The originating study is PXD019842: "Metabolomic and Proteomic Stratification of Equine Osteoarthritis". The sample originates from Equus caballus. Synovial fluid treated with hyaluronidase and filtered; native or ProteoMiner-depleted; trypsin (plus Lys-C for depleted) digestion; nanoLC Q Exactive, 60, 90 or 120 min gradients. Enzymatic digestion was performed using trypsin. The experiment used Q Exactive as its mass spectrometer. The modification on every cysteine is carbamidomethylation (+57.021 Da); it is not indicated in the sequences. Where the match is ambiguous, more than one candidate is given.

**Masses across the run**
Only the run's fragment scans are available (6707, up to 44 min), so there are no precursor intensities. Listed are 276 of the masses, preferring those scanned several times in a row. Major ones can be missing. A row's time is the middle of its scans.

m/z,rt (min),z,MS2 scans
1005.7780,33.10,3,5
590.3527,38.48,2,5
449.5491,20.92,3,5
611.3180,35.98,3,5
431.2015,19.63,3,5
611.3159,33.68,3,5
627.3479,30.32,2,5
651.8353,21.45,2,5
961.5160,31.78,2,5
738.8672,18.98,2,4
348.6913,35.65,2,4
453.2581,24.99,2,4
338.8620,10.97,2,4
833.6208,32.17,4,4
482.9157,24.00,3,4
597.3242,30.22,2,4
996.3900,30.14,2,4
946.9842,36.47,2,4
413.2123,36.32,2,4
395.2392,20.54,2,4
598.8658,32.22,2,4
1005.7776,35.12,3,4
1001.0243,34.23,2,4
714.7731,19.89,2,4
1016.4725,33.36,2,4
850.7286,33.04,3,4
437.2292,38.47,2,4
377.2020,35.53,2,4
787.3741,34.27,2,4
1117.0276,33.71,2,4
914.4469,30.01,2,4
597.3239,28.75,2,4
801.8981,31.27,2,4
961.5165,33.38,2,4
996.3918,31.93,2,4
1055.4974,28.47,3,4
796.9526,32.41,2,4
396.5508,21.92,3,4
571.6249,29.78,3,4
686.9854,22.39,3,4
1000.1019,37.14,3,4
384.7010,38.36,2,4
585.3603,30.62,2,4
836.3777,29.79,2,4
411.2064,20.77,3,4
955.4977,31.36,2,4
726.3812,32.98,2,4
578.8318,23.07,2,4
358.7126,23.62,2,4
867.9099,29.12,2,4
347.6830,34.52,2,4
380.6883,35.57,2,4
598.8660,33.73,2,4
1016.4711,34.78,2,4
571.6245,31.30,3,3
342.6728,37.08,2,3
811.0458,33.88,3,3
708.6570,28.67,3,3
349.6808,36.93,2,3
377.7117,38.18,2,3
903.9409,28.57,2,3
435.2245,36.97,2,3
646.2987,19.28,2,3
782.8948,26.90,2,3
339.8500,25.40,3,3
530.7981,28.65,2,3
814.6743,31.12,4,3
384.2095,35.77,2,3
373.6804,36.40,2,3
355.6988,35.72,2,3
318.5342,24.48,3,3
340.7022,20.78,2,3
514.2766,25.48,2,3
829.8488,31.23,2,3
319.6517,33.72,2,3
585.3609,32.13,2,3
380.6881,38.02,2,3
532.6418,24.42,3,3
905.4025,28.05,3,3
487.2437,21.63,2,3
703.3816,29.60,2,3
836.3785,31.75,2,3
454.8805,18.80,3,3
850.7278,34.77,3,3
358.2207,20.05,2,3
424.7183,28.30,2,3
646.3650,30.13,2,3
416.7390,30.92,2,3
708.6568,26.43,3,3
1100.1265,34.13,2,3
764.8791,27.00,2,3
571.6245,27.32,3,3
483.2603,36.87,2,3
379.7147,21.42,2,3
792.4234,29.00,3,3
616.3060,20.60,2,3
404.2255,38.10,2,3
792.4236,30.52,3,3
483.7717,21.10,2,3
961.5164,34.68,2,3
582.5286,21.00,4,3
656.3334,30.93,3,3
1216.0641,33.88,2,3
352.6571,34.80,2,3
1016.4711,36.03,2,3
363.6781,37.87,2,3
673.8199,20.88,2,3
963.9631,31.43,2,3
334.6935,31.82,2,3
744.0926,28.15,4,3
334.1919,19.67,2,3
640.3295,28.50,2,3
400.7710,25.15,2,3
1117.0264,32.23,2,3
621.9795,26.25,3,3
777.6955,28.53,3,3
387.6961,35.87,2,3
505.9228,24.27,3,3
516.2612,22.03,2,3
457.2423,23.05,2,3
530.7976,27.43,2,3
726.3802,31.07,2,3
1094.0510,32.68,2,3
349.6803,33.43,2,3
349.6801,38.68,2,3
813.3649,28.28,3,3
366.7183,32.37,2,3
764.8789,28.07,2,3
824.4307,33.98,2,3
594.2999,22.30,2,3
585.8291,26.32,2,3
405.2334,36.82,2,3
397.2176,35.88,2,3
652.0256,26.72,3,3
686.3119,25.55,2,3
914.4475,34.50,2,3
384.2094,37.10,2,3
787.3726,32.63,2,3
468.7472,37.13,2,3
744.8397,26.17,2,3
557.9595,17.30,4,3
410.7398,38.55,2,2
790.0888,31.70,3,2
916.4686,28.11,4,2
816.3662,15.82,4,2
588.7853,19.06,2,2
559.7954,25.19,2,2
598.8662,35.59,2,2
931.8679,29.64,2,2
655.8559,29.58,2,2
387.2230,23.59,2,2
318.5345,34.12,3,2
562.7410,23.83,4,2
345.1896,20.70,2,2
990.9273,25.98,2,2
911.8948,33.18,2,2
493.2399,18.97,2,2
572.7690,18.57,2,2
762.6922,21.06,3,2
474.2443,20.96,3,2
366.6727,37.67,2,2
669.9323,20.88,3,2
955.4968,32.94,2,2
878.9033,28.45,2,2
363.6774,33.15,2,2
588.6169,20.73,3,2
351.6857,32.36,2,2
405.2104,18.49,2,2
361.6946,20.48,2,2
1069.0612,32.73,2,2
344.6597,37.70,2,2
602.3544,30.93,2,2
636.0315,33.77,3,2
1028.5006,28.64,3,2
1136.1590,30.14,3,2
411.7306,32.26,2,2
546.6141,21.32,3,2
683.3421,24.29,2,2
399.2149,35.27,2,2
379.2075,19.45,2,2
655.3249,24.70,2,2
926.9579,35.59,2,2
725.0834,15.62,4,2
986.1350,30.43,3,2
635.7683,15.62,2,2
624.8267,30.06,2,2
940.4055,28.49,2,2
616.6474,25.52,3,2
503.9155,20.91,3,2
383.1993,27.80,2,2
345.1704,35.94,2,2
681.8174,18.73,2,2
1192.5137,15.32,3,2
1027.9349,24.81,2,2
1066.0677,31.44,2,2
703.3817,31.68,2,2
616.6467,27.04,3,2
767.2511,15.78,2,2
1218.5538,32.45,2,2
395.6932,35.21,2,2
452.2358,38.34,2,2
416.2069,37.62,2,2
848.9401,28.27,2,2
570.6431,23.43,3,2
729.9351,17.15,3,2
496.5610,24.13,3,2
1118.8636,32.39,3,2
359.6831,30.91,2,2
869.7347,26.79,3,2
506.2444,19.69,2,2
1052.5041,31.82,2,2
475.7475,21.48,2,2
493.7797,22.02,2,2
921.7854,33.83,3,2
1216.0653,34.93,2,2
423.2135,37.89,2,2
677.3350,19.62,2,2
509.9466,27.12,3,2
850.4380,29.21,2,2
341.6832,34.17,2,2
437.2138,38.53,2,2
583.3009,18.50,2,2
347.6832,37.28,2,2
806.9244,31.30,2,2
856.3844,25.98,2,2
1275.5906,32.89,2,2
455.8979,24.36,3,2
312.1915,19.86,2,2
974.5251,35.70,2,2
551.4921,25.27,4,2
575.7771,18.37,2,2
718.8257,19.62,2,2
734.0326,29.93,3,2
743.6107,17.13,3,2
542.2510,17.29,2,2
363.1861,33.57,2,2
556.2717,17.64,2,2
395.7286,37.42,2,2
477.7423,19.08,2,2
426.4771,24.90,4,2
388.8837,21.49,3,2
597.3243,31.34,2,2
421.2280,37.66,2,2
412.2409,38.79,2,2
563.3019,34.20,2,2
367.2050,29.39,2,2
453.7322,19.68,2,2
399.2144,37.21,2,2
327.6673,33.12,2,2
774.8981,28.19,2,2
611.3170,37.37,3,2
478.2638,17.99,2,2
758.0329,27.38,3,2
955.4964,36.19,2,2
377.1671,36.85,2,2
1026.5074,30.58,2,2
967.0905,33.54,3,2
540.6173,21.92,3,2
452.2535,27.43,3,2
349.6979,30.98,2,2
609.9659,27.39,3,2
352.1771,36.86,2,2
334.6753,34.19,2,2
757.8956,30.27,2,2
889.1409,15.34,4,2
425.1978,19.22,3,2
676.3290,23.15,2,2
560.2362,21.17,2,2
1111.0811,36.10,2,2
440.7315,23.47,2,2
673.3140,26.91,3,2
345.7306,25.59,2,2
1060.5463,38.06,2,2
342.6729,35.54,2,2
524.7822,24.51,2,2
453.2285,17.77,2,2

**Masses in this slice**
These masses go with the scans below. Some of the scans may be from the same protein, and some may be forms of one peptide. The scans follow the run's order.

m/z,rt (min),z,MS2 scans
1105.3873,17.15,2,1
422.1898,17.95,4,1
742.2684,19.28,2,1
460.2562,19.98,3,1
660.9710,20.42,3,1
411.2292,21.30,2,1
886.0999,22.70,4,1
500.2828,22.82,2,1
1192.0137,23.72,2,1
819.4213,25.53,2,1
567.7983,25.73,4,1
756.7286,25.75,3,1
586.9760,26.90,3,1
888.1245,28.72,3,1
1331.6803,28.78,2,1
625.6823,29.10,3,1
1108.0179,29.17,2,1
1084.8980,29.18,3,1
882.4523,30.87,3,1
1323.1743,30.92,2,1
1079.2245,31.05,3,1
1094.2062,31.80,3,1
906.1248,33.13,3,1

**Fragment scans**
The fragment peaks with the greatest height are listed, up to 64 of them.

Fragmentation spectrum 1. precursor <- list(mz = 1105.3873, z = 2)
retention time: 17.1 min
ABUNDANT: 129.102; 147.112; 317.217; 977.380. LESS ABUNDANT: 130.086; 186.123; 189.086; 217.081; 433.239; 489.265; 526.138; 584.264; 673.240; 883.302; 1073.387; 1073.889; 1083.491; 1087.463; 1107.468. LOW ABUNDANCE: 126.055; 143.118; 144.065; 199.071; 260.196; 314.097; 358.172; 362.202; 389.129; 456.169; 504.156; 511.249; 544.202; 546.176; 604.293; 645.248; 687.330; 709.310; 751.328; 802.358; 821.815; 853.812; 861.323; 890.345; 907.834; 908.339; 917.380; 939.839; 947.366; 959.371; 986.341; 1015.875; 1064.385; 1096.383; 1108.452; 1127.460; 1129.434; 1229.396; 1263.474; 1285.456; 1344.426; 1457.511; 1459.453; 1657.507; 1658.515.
ID: DTDGDGKGDACDDDM[+15.9949]DGDGIK with a sodium ion in place of a proton (+21.982 Da); the site is not settled
Estimated confidence: 90%
Peak labels:
y1-H2O+: 129.10
y1-NH3+: 130.09
y1+: 147.11
a2+: 189.09
b2-H2O+: 199.07
b2+: 217.08
y2+: 260.20
b3-H2O+: 314.10
y3+: 317.22
internal GKGD: 358.17
b4+: 389.13
y5+: 489.27
b5+: 526.14
y6+: 604.29
y7-CH4SO+: 687.33
y7+: 751.33
y8-CH4SO+: 802.36
b9+: 883.30
y18-CH4SO++: 907.83
y18-CH4SO++ M+1: 908.34
y9-CH4SO+: 917.38
y18++: 939.84
parent-CH4SO++: 1073.39
parent-CH4SO++ M+1: 1073.89
parent-H2O++: 1096.38
b12+: 1229.40
y12-CH4SO+: 1263.47
b13+: 1344.43
b14+: 1459.45
b16-CH4SO+: 1657.51
b16-CH4SO+ M+1: 1658.52

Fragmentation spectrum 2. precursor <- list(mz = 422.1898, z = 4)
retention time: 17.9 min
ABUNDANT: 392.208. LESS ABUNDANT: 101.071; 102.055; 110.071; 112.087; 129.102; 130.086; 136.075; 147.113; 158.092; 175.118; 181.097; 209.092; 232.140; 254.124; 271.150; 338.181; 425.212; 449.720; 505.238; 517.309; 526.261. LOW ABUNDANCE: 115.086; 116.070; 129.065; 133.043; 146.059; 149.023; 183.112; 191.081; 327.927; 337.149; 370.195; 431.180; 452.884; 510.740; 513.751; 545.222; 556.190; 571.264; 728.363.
ID: NRCNDQDTRTSYR
Estimated confidence: 99%
Peak labels:
imm(Q): 101.07
imm(R-NH3): 112.09
imm(C(cam)): 133.04
imm(Y): 136.08
y1-NH3+: 158.09
y1+: 175.12
b2-NH3+: 254.12
b2+: 271.15
y2+: 338.18
y6++: 392.21
y3+: 425.21
b3+: 431.18
y7++: 449.72
y8-NH3++: 505.24
y8++: 513.75
y4+: 526.26
b4+: 545.22
y9++: 571.26

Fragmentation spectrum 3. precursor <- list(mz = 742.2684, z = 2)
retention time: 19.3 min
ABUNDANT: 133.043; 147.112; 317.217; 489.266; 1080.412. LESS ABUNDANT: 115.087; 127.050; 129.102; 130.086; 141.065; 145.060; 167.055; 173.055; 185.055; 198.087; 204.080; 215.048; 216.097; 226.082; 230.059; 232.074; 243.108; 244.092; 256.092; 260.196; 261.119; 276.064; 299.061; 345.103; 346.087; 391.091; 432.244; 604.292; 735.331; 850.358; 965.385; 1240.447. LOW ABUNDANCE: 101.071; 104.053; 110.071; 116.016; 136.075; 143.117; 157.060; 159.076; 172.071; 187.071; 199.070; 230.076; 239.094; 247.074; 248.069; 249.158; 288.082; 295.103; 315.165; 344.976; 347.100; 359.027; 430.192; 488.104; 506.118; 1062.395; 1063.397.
Against scan 1, the neutral mass is about 726.24 Da lighter. Shared peaks include scan 1's y1+, y2+, y3+, y5+ and y6+.
ID: GDACDDDMDGDGIK
Estimated confidence: 99%
Peak labels:
imm(M): 104.05
y1-H2O+: 129.10
y1-NH3+: 130.09
imm(C(cam)): 133.04
a2+: 145.06
y1+: 147.11
internal DA-CO: 159.08
b2+: 173.06
internal DA: 187.07
internal AC-CO: 204.08
a3+: 216.10
b3-H2O+: 226.08
internal GDG: 230.08
internal AC: 232.07
b3+: 244.09
internal DM: 247.07
internal CD-CO: 248.07
y2+: 260.20
internal CD: 276.06
internal DGD: 288.08
y3+: 317.22
internal DGDG: 345.10
internal DDD: 346.09
internal DAC: 347.10
internal CDD: 391.09
y4+: 432.24
y5+: 489.27
internal CDDD: 506.12
y6+: 604.29
y7+: 735.33
y8+: 850.36
y9+: 965.39
y10-H2O+: 1062.40
y10-H2O+ M+1: 1063.40
y10+: 1080.41
y11+: 1240.45

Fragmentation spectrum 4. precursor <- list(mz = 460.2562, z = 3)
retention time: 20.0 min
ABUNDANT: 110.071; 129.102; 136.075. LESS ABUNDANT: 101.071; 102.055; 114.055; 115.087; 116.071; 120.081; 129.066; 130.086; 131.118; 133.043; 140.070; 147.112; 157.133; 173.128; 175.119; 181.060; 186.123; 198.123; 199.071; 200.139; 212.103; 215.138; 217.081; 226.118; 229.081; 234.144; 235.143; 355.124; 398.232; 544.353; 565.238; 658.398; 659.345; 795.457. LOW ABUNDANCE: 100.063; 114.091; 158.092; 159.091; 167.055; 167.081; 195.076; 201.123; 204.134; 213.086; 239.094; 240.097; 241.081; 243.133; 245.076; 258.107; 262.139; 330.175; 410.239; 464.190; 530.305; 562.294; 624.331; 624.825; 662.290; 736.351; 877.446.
ID: IQENVHNAIRGK
Estimated confidence: 90%
Peak labels:
imm(Q): 101.07
imm(E): 102.06
imm(H): 110.07
y1-H2O+: 129.10
y1-NH3+: 130.09
y1+: 147.11
y2-H2O+: 186.12
y2+: 204.13
y7++: 398.23
y5+: 544.35
y11-H2O++: 624.33
y11-NH3++: 624.83
y6+: 658.40
y7+: 795.46

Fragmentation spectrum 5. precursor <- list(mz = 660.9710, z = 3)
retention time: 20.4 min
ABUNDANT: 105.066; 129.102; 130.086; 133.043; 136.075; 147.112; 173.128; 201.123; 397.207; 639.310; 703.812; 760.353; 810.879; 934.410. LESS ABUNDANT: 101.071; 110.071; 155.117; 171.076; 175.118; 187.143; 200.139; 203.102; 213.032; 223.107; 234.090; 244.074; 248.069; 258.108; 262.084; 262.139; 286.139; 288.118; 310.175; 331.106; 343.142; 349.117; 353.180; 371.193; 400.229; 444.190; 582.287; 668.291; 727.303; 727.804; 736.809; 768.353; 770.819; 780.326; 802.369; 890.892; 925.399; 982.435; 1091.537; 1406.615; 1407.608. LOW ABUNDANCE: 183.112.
ID: ISCTIANRCHEGGQSYK
Estimated confidence: 99%
Peak labels:
imm(Q): 101.07
imm(H): 110.07
y1-H2O+: 129.10
y1-NH3+: 130.09
imm(C(cam)): 133.04
imm(Y): 136.08
y1+: 147.11
a2+: 173.13
b2-H2O+: 183.11
b2+: 201.12
internal CT-CO: 234.09
internal CT-H2O: 244.07
internal SC: 248.07
internal CT: 262.08
y2+: 310.18
internal SCT-H2O: 331.11
b3-H2O+: 343.14
internal SCT: 349.12
y3+: 397.21
b4-H2O+: 444.19
y5+: 582.29
y6+: 639.31
y11++: 668.29
y12++: 703.81
y7+: 768.35
y14-NH3++: 802.37
y14++: 810.88
y15++: 890.89
y16-H2O++: 925.40
y16++: 934.41
y12+: 1406.62
y12+ M+1: 1407.61

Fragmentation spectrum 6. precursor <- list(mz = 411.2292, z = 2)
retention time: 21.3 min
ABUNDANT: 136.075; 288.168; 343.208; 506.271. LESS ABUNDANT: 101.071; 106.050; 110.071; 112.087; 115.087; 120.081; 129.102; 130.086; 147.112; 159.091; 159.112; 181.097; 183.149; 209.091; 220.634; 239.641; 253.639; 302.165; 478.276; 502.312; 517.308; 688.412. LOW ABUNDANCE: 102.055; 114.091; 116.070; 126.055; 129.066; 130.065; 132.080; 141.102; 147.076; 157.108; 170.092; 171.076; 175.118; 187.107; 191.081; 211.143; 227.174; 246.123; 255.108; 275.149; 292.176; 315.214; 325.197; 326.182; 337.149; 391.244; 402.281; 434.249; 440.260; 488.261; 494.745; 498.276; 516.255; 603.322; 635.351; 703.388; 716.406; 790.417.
ID: SVRYPIS
Estimated confidence: 85%
Peak labels:
y1+: 106.05
imm(R-NH3): 112.09
imm(Y): 136.08
a2+: 159.11
b2+: 187.11
b4++: 253.64
b5++: 302.17
a3+: 315.21
b3-H2O+: 325.20
b3-NH3+: 326.18
b3+: 343.21
a4+: 478.28
b4-H2O+: 488.26
b4+: 506.27
b5+: 603.32
y5+: 635.35
a6+: 688.41
b6+: 716.41

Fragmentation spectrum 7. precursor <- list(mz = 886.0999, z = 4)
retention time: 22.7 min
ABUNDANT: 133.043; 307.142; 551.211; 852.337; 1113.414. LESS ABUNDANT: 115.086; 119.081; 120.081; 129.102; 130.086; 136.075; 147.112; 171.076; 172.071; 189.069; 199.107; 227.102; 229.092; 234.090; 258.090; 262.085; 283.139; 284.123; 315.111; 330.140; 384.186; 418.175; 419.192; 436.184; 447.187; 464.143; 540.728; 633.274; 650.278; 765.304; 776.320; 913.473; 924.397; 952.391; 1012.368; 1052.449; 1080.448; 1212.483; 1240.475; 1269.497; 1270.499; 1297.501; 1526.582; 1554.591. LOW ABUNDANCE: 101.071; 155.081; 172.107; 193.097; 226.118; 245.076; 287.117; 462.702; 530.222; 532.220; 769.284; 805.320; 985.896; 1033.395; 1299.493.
ID: CTNTRDGFQCGPCPEGYTGNGVTCSDVDECK
Estimated confidence: 99%
Peak labels:
imm(Q): 101.07
imm(F): 120.08
y1-H2O+: 129.10
y1-NH3+: 130.09
a1+: 133.04
imm(Y): 136.08
y1+: 147.11
internal GP: 155.08
internal GN: 172.07
internal PE-CO: 199.11
internal PE: 227.10
internal GNG: 229.09
a2+: 234.09
internal DE: 245.08
internal PC: 258.09
b2+: 262.09
internal PEG: 284.12
y2+: 307.14
internal CGP: 315.11
internal TGNG: 330.14
y3-H2O+: 418.18
y3+: 436.18
internal PEGY: 447.19
internal TCSD: 464.14
b9-NH3++: 532.22
b9++: 540.73
y4+: 551.21
b5+: 633.27
y5+: 650.28
y6+: 765.30
b13-NH3++: 769.28
b7+: 805.32
y7+: 852.34
a8+: 924.40
b8+: 952.39
y18-NH3++: 985.90
y8+: 1012.37
a9+: 1052.45
b9+: 1080.45
y9+: 1113.41
y10+: 1212.48
b10+: 1240.48
y11+: 1269.50
y11+ M+1: 1270.50
b11+: 1297.50
a13+: 1526.58
b13+: 1554.59

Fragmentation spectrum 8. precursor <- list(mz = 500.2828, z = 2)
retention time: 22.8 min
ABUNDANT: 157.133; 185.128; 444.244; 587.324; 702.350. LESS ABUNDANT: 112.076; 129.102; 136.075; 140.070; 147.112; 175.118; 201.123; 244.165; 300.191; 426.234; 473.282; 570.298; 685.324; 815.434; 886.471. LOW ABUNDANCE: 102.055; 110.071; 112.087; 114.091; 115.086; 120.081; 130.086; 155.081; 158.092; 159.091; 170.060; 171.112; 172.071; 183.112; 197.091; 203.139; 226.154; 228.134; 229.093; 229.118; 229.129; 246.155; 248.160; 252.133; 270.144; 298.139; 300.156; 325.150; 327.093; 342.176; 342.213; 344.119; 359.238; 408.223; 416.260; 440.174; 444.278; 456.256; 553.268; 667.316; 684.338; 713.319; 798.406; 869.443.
ID: LALDNGGLAR
Estimated confidence: 99%
Peak labels:
imm(R-NH3): 112.09
a2+: 157.13
y1-NH3+: 158.09
internal GL: 171.11
internal NG: 172.07
y1+: 175.12
b2+: 185.13
internal LD-CO: 201.12
internal GGL: 228.13
internal NGG: 229.09
internal LD: 229.12
y2-NH3+: 229.13
y2+: 246.16
internal ALD: 300.16
internal NGGL: 342.18
y3-NH3+: 342.21
internal DNGG: 344.12
y3+: 359.24
y8++: 408.22
y4+: 416.26
y5-NH3+: 456.26
y5+: 473.28
y6-NH3+: 570.30
y6+: 587.32
y7-H2O+: 684.34
y7-NH3+: 685.32
y7+: 702.35
y8-NH3+: 798.41
y8+: 815.43
y9-NH3+: 869.44
y9+: 886.47

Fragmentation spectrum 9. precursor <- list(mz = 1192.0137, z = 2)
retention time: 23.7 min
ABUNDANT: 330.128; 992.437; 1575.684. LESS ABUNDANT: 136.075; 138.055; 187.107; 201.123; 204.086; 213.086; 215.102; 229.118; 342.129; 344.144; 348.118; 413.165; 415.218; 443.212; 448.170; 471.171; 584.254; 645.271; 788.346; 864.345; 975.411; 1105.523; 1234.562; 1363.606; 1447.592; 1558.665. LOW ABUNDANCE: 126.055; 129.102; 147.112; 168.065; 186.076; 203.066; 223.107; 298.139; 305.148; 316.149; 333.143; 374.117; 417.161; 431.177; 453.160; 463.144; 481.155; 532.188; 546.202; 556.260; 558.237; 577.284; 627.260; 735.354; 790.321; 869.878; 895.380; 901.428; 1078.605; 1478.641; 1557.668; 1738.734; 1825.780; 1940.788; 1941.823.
ID: DVDIDSYPDEELPCSARNCK
Estimated confidence: 99%
Peak labels:
y1-H2O+: 129.10
imm(Y): 136.08
y1+: 147.11
a2+: 187.11
internal DI-CO: 201.12
internal DS: 203.07
internal PD: 213.09
b2+: 215.10
internal DI: 229.12
internal IDS-H2O: 298.14
internal IDS: 316.15
b3+: 330.13
internal PDE: 342.13
internal DID: 344.14
internal DEE: 374.12
a4+: 415.22
internal RNC: 431.18
b4+: 443.21
internal PDEE: 471.17
b5+: 558.24
y4+: 577.28
internal PDEEL: 584.25
b6-H2O+: 627.26
b6+: 645.27
y6+: 735.35
y13++: 788.35
b7-H2O+: 790.32
y14++: 869.88
y7+: 895.38
y8-NH3+: 975.41
y8+: 992.44
y9+: 1105.52
y10+: 1234.56
y11+: 1363.61
y12+: 1478.64
y13-H2O+: 1557.67
y13-NH3+: 1558.67
y13+: 1575.68
y14+: 1738.73
y15+: 1825.78
y16+: 1940.79

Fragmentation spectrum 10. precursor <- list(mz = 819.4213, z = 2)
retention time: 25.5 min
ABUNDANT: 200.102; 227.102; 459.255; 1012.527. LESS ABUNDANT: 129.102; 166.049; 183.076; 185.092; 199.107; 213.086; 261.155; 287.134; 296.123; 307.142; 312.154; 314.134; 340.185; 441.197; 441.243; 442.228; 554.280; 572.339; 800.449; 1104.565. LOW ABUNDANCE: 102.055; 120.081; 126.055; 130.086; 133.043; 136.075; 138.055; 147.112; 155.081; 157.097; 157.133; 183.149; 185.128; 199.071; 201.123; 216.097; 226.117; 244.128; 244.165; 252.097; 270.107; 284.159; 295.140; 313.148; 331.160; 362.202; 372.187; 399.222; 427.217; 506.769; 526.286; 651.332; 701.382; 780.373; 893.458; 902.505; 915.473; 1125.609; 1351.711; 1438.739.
ID: AILRYGLDSDLNCK
Estimated confidence: 90%
Peak labels:
y1-H2O+: 129.10
y1-NH3+: 130.09
imm(C(cam)): 133.04
imm(Y): 136.08
y1+: 147.11
a2+: 157.13
b2+: 185.13
y2+: 307.14
b8+: 902.51
b10+: 1104.57

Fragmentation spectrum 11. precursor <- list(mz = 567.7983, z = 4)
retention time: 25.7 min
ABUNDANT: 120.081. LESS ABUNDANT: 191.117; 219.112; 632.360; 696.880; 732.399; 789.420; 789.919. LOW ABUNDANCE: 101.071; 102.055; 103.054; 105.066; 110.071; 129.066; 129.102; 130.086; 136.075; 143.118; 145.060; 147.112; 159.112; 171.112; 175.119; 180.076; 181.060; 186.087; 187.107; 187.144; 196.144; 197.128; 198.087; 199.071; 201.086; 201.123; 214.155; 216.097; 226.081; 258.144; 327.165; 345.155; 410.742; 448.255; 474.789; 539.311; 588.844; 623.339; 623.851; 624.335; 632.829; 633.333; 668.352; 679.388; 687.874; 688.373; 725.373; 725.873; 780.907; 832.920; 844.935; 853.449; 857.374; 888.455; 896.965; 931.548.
ID: AFSGLSQNAESVELRTFQRK
Estimated confidence: 99%
Peak labels:
imm(Q): 101.07
imm(E): 102.06
imm(F): 120.08
y1-H2O+: 129.10
y1-NH3+: 130.09
internal GL-CO: 143.12
internal SG: 145.06
y1+: 147.11
internal SV-CO: 159.11
internal GL: 171.11
internal NA: 186.09
internal SV: 187.11
a2+: 191.12
internal SQ-H2O: 198.09
internal AE: 201.09
internal LS: 201.12
internal SQ: 216.10
b2+: 219.11
internal SGL: 258.14
b4-H2O+: 345.16
y7++: 474.79
y8++: 539.31
y9++: 588.84
y10-NH3++: 623.85
y10++: 632.36
y5+: 679.39
y11-H2O++: 687.87
y11-NH3++: 688.37
y11++: 696.88
y12++: 732.40
y13-NH3++: 780.91
y13++: 789.42
y13++ M+1: 789.92
y14-NH3++: 844.94
y14++: 853.45
y15-NH3++: 888.46
y15++: 896.97
y7-NH3+: 931.55

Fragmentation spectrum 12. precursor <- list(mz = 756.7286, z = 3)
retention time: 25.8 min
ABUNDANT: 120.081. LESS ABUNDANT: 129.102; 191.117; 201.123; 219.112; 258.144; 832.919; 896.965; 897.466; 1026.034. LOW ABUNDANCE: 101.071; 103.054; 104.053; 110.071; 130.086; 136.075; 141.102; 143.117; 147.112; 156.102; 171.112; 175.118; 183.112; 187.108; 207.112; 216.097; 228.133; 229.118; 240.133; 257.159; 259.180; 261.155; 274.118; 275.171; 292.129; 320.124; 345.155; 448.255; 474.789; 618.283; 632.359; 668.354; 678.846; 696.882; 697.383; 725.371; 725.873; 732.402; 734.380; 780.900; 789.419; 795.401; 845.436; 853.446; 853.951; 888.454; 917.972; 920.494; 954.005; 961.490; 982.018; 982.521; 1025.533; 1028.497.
The same neutral mass as scan 11, at another charge and at about the same time. The peaks in common include that scan's y1+, y7++, y10++, y11++, y12++, y13++, y14++ and y15++.
ID: AFSGLSQNAESVELRTFQRK
Estimated confidence: 95%
Peak labels:
imm(Q): 101.07
imm(F): 120.08
y1-H2O+: 129.10
y1-NH3+: 130.09
internal GL-CO: 143.12
y1+: 147.11
internal GL: 171.11
internal LS-H2O: 183.11
internal SV: 187.11
a2+: 191.12
internal LS: 201.12
internal SQ: 216.10
b2+: 219.11
internal VE: 229.12
internal SGL-H2O: 240.13
internal SGL: 258.14
internal FSG-H2O: 274.12
internal FSG: 292.13
b4-H2O+: 345.16
y7++: 474.79
y10++: 632.36
y11++: 696.88
y11++ M+1: 697.38
y12++: 732.40
y13-NH3++: 780.90
y13++: 789.42
b15++: 795.40
y14++: 853.45
y14++ M+1: 853.95
y15-NH3++: 888.45
y15++: 896.97
y15++ M+1: 897.47
y17++: 982.02
y17++ M+1: 982.52
y18++: 1025.53
y18++ M+1: 1026.03

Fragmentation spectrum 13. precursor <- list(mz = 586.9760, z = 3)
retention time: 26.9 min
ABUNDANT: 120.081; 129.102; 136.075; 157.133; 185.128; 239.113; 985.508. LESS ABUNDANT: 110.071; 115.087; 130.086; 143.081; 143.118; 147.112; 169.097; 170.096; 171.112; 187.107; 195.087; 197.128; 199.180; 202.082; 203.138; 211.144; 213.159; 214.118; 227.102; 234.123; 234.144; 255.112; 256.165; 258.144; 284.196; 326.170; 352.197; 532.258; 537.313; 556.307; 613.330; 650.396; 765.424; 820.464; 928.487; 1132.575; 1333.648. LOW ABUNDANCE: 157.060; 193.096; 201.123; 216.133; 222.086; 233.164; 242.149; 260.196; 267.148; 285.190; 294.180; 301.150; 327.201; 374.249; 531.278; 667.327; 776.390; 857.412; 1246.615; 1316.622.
ID: LAAAVSNFGYDLYRAK
Estimated confidence: 99%
Peak labels:
internal AA-CO: 115.09
imm(F): 120.08
y1-H2O+: 129.10
y1-NH3+: 130.09
imm(Y): 136.08
internal AA: 143.08
internal AV-CO: 143.12
y1+: 147.11
a2+: 157.13
internal VS-H2O: 169.10
internal AV: 171.11
b2+: 185.13
internal VS: 187.11
y2-NH3+: 201.12
internal SN: 202.08
internal AAA: 214.12
internal AAV: 242.15
b3+: 256.17
internal AVS: 258.14
internal VSN: 301.15
b4+: 327.20
y3+: 374.25
y4+: 537.31
y5+: 650.40
y11++: 667.33
y6+: 765.42
y7+: 928.49
y8+: 985.51
y9+: 1132.58
y10+: 1246.62
y11-NH3+: 1316.62
y11+: 1333.65

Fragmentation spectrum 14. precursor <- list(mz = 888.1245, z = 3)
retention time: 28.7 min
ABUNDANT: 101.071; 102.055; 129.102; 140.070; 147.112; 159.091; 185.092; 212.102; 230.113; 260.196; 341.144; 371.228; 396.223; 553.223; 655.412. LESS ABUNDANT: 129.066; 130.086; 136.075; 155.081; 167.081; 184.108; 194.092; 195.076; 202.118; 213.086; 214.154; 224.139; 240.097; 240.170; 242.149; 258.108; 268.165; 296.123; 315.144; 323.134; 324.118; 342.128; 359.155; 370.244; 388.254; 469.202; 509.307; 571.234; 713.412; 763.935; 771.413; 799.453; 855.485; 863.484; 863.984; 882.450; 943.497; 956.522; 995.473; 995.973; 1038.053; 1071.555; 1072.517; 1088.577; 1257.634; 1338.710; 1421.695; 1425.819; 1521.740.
ID: QTEQTYWQATPFRAVAEPGIQLK
Estimated confidence: 99%
Peak labels:
a1+: 101.07
imm(E): 102.06
y1-H2O+: 129.10
y1-NH3+: 130.09
imm(Y): 136.08
y1+: 147.11
internal PG: 155.08
imm(W): 159.09
a2+: 202.12
b2-H2O+: 212.10
b2-NH3+: 213.09
internal IQ-CO: 214.15
b2+: 230.11
internal EQ-H2O: 240.10
internal IQ: 242.15
internal EQ: 258.11
y2+: 260.20
internal PGI: 268.17
internal WQ: 315.14
b3-H2O+: 341.14
b3-NH3+: 342.13
b3+: 359.16
y3-H2O+: 370.24
y3-NH3+: 371.23
y3+: 388.25
internal PGIQ: 396.22
b4-H2O+: 469.20
internal PGIQL: 509.31
b5-NH3+: 571.23
y6+: 655.41
y13++: 713.41
y14++: 763.94
y15++: 799.45
y8+: 855.49
y16++: 863.48
y16++ M+1: 863.98
parent-NH3+++: 882.45
y17++: 956.52
b17-H2O++: 995.47
b17-NH3++: 995.97
y18++: 1038.05
b19-H2O++: 1072.52
y19++: 1088.58
y13+: 1425.82

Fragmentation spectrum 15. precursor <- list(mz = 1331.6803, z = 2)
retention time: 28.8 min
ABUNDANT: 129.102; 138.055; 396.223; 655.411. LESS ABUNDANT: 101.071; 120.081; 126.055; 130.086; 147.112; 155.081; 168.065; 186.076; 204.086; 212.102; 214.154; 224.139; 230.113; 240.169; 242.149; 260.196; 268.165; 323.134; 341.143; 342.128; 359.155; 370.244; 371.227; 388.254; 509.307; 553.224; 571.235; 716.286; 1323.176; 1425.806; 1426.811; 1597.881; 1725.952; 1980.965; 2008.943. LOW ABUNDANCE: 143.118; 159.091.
The same neutral mass as scan 14, in a different charge state and at about the same time. Shared peaks include scan 14's b2+, b3+, y1+, y2+, y3+, y6+ and y13+.
ID: QTEQTYWQATPFRAVAEPGIQLK
Estimated confidence: 90%
Peak labels:
a1+: 101.07
imm(F): 120.08
y1-H2O+: 129.10
y1-NH3+: 130.09
y1+: 147.11
internal PG: 155.08
imm(W): 159.09
b2-H2O+: 212.10
internal IQ-CO: 214.15
b2+: 230.11
internal IQ: 242.15
y2+: 260.20
internal PGI: 268.17
b3-H2O+: 341.14
b3-NH3+: 342.13
b3+: 359.16
y3-H2O+: 370.24
y3-NH3+: 371.23
y3+: 388.25
internal PGIQ: 396.22
internal PGIQL: 509.31
b5-NH3+: 571.24
y6+: 655.41
parent-NH3++: 1323.18
y13+: 1425.81
y13+ M+1: 1426.81
y16+: 1725.95

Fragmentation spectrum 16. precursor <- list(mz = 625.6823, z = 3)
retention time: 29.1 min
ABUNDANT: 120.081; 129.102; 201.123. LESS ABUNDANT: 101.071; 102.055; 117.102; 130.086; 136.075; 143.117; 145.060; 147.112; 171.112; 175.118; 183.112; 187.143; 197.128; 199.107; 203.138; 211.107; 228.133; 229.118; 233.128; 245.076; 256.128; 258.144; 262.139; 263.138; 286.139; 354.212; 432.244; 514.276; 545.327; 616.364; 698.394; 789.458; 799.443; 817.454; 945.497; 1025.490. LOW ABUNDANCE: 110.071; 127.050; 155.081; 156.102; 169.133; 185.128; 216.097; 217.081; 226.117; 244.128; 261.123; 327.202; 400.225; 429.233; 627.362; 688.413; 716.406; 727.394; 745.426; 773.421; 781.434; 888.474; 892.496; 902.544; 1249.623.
ID: EVFRLATLGGSQALGLDK
Estimated confidence: 99%
Peak labels:
imm(Q): 101.07
a1+: 102.06
imm(F): 120.08
internal GS-H2O: 127.05
y1-H2O+: 129.10
y1-NH3+: 130.09
internal LG-CO: 143.12
internal GS: 145.06
y1+: 147.11
internal LG: 171.11
internal LA: 185.13
a2+: 201.12
b2-H2O+: 211.11
internal SQ: 216.10
internal LGG: 228.13
b2+: 229.12
y2-H2O+: 244.13
y2+: 262.14
internal GLD: 286.14
b7-H2O++: 400.23
y4+: 432.24
b4-H2O+: 514.28
y5+: 545.33
y6+: 616.36
b5-H2O+: 627.36
a6+: 688.41
b6-H2O+: 698.39
b6+: 716.41
y7-NH3+: 727.39
a7+: 789.46
b7-H2O+: 799.44
b7+: 817.45
y9+: 888.47
y10+: 945.50

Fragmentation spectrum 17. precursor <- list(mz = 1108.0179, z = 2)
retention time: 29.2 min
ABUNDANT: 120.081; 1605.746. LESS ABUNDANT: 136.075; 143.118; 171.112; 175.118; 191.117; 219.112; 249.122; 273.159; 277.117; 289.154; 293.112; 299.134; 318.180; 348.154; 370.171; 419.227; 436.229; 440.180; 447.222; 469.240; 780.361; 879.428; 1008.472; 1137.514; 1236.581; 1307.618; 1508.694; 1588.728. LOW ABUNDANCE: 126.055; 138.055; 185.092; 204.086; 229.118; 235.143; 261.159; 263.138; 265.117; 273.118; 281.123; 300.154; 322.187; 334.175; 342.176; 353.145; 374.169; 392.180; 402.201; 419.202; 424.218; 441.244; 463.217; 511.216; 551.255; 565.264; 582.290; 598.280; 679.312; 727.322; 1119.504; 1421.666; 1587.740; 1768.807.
ID: VAFEYPSNAVEEVTQDNFR
Estimated confidence: 99%
Peak labels:
imm(F): 120.08
imm(Y): 136.08
a2+: 143.12
b2+: 171.11
y1+: 175.12
internal PS: 185.09
internal AF-CO: 191.12
internal AF: 219.11
internal VE: 229.12
internal FE-CO: 249.12
internal EY-CO: 265.12
internal SNA: 273.12
internal FE: 277.12
internal PSN-H2O: 281.12
internal EY: 293.11
internal PSN: 299.13
internal AVE: 300.15
b3+: 318.18
y2+: 322.19
internal AFE: 348.15
internal PSNA: 370.17
y3-NH3+: 419.20
a4+: 419.23
y3+: 436.23
internal FEY: 440.18
b4+: 447.22
internal PSNAV: 469.24
internal AFEY: 511.22
y4+: 551.26
internal PSNAVE: 598.28
y5+: 679.31
y6+: 780.36
y7+: 879.43
y8+: 1008.47
y9-H2O+: 1119.50
y9+: 1137.51
y10+: 1236.58
y11+: 1307.62
y12+: 1421.67
y13+: 1508.69
y14-H2O+: 1587.74
y14-NH3+: 1588.73
y14+: 1605.75
y15+: 1768.81

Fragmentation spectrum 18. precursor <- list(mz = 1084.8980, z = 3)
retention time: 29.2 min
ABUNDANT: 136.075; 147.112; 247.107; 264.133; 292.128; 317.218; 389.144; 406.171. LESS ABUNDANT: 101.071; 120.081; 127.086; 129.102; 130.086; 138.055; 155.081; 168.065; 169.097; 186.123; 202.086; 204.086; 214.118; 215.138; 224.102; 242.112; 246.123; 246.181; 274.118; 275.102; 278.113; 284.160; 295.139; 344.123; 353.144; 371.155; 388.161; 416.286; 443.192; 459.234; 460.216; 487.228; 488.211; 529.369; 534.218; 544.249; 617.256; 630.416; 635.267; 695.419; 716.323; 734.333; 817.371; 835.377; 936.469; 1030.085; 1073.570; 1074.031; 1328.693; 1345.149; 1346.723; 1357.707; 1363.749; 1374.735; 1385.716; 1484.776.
ID: QYNVGPSASQYPLRSLQPGSEYTVTLVAVK
Estimated confidence: 90%
Peak labels:
a1+: 101.07
internal GP-CO: 127.09
y1-H2O+: 129.10
y1-NH3+: 130.09
imm(Y): 136.08
y1+: 147.11
internal GP: 155.08
internal NV-CO: 186.12
internal NV: 214.12
internal TL: 215.14
internal GPS-H2O: 224.10
internal GPS: 242.11
y2+: 246.18
a2+: 264.13
b2-H2O+: 274.12
b2-NH3+: 275.10
internal YN: 278.11
b2+: 292.13
y3+: 317.22
internal PGSE: 371.16
b3-H2O+: 388.16
b3-NH3+: 389.14
b3+: 406.17
y4+: 416.29
b4-H2O+: 487.23
b4-NH3+: 488.21
y5+: 529.37
internal PGSEY: 534.22
b5-H2O+: 544.25
y6+: 630.42
internal PGSEYT: 635.27
internal PLRSLQ: 695.42
b17-H2O++: 936.47
y13-NH3+: 1346.72
y13+: 1363.75
y26++: 1374.74

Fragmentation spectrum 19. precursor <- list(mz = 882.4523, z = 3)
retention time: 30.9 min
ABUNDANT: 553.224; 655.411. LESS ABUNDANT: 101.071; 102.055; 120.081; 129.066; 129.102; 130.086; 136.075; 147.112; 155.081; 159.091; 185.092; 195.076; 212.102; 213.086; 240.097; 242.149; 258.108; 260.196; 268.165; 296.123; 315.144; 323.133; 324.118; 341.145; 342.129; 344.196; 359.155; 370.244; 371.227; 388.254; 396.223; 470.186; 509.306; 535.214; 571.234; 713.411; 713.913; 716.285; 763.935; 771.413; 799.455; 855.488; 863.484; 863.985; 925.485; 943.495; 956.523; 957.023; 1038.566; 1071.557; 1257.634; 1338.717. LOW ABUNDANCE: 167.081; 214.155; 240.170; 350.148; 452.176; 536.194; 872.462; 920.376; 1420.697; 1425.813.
Compared with scan 15, this peptide measures about 17.01 Da lighter. Recurring here: that scan's y1+, y2+, y3+, y6+ and y13+.
ID: [-17.0265]-QTEQTYWQATPFRAVAEPGIQLK
Estimated confidence: 99%
Peak labels:
imm(Q): 101.07
imm(E): 102.06
imm(F): 120.08
y1-H2O+: 129.10
y1-NH3+: 130.09
imm(Y): 136.08
y1+: 147.11
internal PG: 155.08
imm(W): 159.09
a2+: 185.09
b2-H2O+: 195.08
b2+: 213.09
internal IQ-CO: 214.16
internal EQ-H2O: 240.10
internal IQ: 242.15
internal EQ: 258.11
y2+: 260.20
internal PGI: 268.17
internal WQ: 315.14
b3-H2O+: 324.12
internal TEQ-H2O: 341.15
b3+: 342.13
internal YW: 350.15
internal TEQ: 359.16
y3-H2O+: 370.24
y3-NH3+: 371.23
y3+: 388.25
internal PGIQ: 396.22
b4-H2O+: 452.18
b4+: 470.19
internal PGIQL: 509.31
b5-H2O+: 553.22
b5+: 571.23
y6+: 655.41
y13++: 713.41
y13++ M+1: 713.91
b6-H2O+: 716.29
y14++: 763.94
y15++: 799.46
y8+: 855.49
y16++: 863.48
y16++ M+1: 863.99
b7+: 920.38
y17++: 956.52
y17++ M+1: 957.02
y13+: 1425.81

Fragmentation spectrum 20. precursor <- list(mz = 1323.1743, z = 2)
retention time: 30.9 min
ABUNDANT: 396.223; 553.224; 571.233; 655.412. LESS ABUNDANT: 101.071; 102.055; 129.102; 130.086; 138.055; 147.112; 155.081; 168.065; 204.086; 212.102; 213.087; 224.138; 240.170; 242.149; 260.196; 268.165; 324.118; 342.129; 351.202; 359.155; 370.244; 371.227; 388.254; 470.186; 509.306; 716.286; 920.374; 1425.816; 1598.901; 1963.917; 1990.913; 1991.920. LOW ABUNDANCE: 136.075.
Same neutral mass as scan 19, at another charge and at about the same time. The peaks in common include that scan's b4+, b5+, b7+, y1+, y2+, y3+, y6+ and y13+.
ID: [-17.0265]-QTEQTYWQATPFRAVAEPGIQLK
Estimated confidence: 90%
Peak labels:
imm(Q): 101.07
imm(E): 102.06
y1-H2O+: 129.10
y1-NH3+: 130.09
imm(Y): 136.08
y1+: 147.11
internal PG: 155.08
b2+: 213.09
internal IQ: 242.15
y2+: 260.20
internal PGI: 268.17
b3-H2O+: 324.12
b3+: 342.13
internal TEQ: 359.16
y3-H2O+: 370.24
y3-NH3+: 371.23
y3+: 388.25
internal PGIQ: 396.22
b4+: 470.19
internal PGIQL: 509.31
b5-H2O+: 553.22
b5+: 571.23
y6+: 655.41
b6-H2O+: 716.29
b7+: 920.37
y13+: 1425.82
b17+: 1990.91
b17+ M+1: 1991.92

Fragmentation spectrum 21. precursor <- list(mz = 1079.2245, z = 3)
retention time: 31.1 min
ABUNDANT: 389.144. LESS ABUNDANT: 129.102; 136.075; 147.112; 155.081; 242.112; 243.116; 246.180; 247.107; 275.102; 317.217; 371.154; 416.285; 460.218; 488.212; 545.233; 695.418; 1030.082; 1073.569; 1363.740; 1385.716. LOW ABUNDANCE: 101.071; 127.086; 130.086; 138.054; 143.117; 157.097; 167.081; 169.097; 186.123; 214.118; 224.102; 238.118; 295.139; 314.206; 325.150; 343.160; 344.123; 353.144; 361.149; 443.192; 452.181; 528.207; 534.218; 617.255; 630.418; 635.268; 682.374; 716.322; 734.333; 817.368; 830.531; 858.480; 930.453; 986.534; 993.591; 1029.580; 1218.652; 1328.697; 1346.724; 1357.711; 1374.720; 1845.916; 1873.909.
Relative to scan 18, the neutral mass is about 17.02 Da lighter. The peaks in common include that scan's y1+, y2+, y3+, y4+, y6+, y13+ and y26++. Moved by the same mass: that scan's b2+ to 275.10, b3+ to 389.14.
ID: [-17.0265]-QYNVGPSASQYPLRSLQPGSEYTVTLVAVK
Estimated confidence: 90%
Peak labels:
imm(Q): 101.07
internal GP-CO: 127.09
y1-H2O+: 129.10
y1-NH3+: 130.09
imm(Y): 136.08
y1+: 147.11
internal GP: 155.08
internal VG: 157.10
internal NV-CO: 186.12
internal NV: 214.12
internal GPS-H2O: 224.10
internal GPS: 242.11
y2+: 246.18
a2+: 247.11
b2+: 275.10
internal VTL: 314.21
y3+: 317.22
internal PSAS: 343.16
a3+: 361.15
internal PGSE: 371.15
b3+: 389.14
y4+: 416.29
a4+: 460.22
b4+: 488.21
b5-NH3+: 528.21
internal PGSEY: 534.22
b5+: 545.23
y6+: 630.42
internal PGSEYT: 635.27
y13++: 682.37
internal PLRSLQ: 695.42
y8+: 830.53
y9+: 993.59
y19++: 1029.58
y19++ M+1: 1030.08
y22++: 1218.65
y13-NH3+: 1346.72
y13+: 1363.74
y26++: 1374.72

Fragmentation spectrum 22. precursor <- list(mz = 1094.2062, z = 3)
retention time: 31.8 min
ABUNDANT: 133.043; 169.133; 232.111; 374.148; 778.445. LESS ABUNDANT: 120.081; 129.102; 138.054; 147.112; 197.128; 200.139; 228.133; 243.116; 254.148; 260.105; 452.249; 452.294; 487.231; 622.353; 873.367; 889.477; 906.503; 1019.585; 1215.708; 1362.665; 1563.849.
ID: CVNLAPGFRCDACPVGFSGPVLQGVGISFAK
Estimated confidence: 90%
Peak labels:
imm(F): 120.08
y1-H2O+: 129.10
a1+: 133.04
y1+: 147.11
internal PV-CO: 169.13
internal PV: 197.13
y2-H2O+: 200.14
internal NL: 228.13
a2+: 232.11
internal PVG: 254.15
b2+: 260.11
b3+: 374.15
y4+: 452.25
b4+: 487.23
y6+: 622.35
y8+: 778.45
y9-NH3+: 889.48
y9+: 906.50
y10+: 1019.59
y12+: 1215.71
y16+: 1563.85

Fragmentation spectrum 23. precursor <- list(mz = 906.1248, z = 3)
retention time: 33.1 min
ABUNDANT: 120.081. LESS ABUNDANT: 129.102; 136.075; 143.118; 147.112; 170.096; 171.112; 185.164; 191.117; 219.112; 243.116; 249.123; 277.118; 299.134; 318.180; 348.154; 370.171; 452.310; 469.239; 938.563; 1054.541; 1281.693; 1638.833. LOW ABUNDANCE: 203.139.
Against scan 17, this peptide measures about 501.33 Da heavier. Shared peaks include that scan's b2+ and b3+. Moved by the same mass: that scan's y6+ to 1281.69 (y10+ here), y9+ to 1638.83 (y13+ here).
ID: VAFEYPSNAVEEVTQDNFRLLFK
Estimated confidence: 60%
Peak labels:
imm(F): 120.08
y1-H2O+: 129.10
imm(Y): 136.08
a2+: 143.12
y1+: 147.11
b2+: 171.11
internal AF-CO: 191.12
internal AF: 219.11
internal FE-CO: 249.12
internal FE: 277.12
internal PSN: 299.13
b3+: 318.18
internal AFE: 348.15
internal PSNA: 370.17
internal PSNAV: 469.24
y10+: 1281.69
y13+: 1638.83

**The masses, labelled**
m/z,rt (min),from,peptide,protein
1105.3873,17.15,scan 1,DTDGDGKGDACDDDM[+15.9949]DGDGIK with a sodium ion in place of a proton (+21.982 Da) (unlocalised),THBS4
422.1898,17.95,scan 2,NRCNDQDTRTSYR,FN1
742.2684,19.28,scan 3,GDACDDDMDGDGIK,THBS4
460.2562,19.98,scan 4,IQENVHNAIRGK,ITIH3
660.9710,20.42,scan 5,ISCTIANRCHEGGQSYK,FN1
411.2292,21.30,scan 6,SVRYPIS,ACAN
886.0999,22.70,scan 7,CTNTRDGFQCGPCPEGYTGNGVTCSDVDECK,THBS4
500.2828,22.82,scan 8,LALDNGGLAR,ITIH4
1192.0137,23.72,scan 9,DVDIDSYPDEELPCSARNCK,THBS4
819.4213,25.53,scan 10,AILRYGLDSDLNCK,SERPINF1
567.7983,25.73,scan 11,AFSGLSQNAESVELRTFQRK,THBS4
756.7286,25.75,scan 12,AFSGLSQNAESVELRTFQRK,THBS4
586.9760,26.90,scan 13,LAAAVSNFGYDLYRAK,SERPINF1
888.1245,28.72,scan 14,QTEQTYWQATPFRAVAEPGIQLK,THBS4
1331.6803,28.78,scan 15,QTEQTYWQATPFRAVAEPGIQLK,THBS4
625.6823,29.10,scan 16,EVFRLATLGGSQALGLDK,GDA
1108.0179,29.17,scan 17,VAFEYPSNAVEEVTQDNFR,ITIH4
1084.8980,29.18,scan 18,QYNVGPSASQYPLRSLQPGSEYTVTLVAVK,FN1
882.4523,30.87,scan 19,[-17.0265]-QTEQTYWQATPFRAVAEPGIQLK,THBS4
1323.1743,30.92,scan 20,[-17.0265]-QTEQTYWQATPFRAVAEPGIQLK,THBS4
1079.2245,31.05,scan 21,[-17.0265]-QYNVGPSASQYPLRSLQPGSEYTVTLVAVK,FN1
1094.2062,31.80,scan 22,CVNLAPGFRCDACPVGFSGPVLQGVGISFAK,THBS4
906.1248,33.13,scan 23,VAFEYPSNAVEEVTQDNFRLLFK (uncertain),"ITIH4, if the peptide is right"

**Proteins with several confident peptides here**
- Scans 1, 3, 7, 9, 11, 12, 14, 15, 19, 20 and 22: 7 peptides of Thrombospondin-4 (THBS4, F7E0P3). These scans cover residues 159-178, 301-331, 341-371, 464-483, 556-576 and 815-837 of its 961 residues.
- Scans 2, 5, 18 and 21: 3 peptides of Fibronectin (FN1, Q28377). These scans cover residues 133-149, 229-241 and 1041-1070 of its 2477 residues.
- Scans 8 and 17: 2 peptides of Inter-alpha-trypsin inhibitor heavy chain 4 (ITIH4, A0A3Q2H3F6). These scans cover residues 505-514 and 541-559 of its 984 residues. Scan 23 may belong here too.
- Scans 10 and 13: 2 peptides of Serpin family F member 1 (SERPINF1, A0A9L0TIY3). These scans cover residues 63-78 and 258-271 of its 426 residues.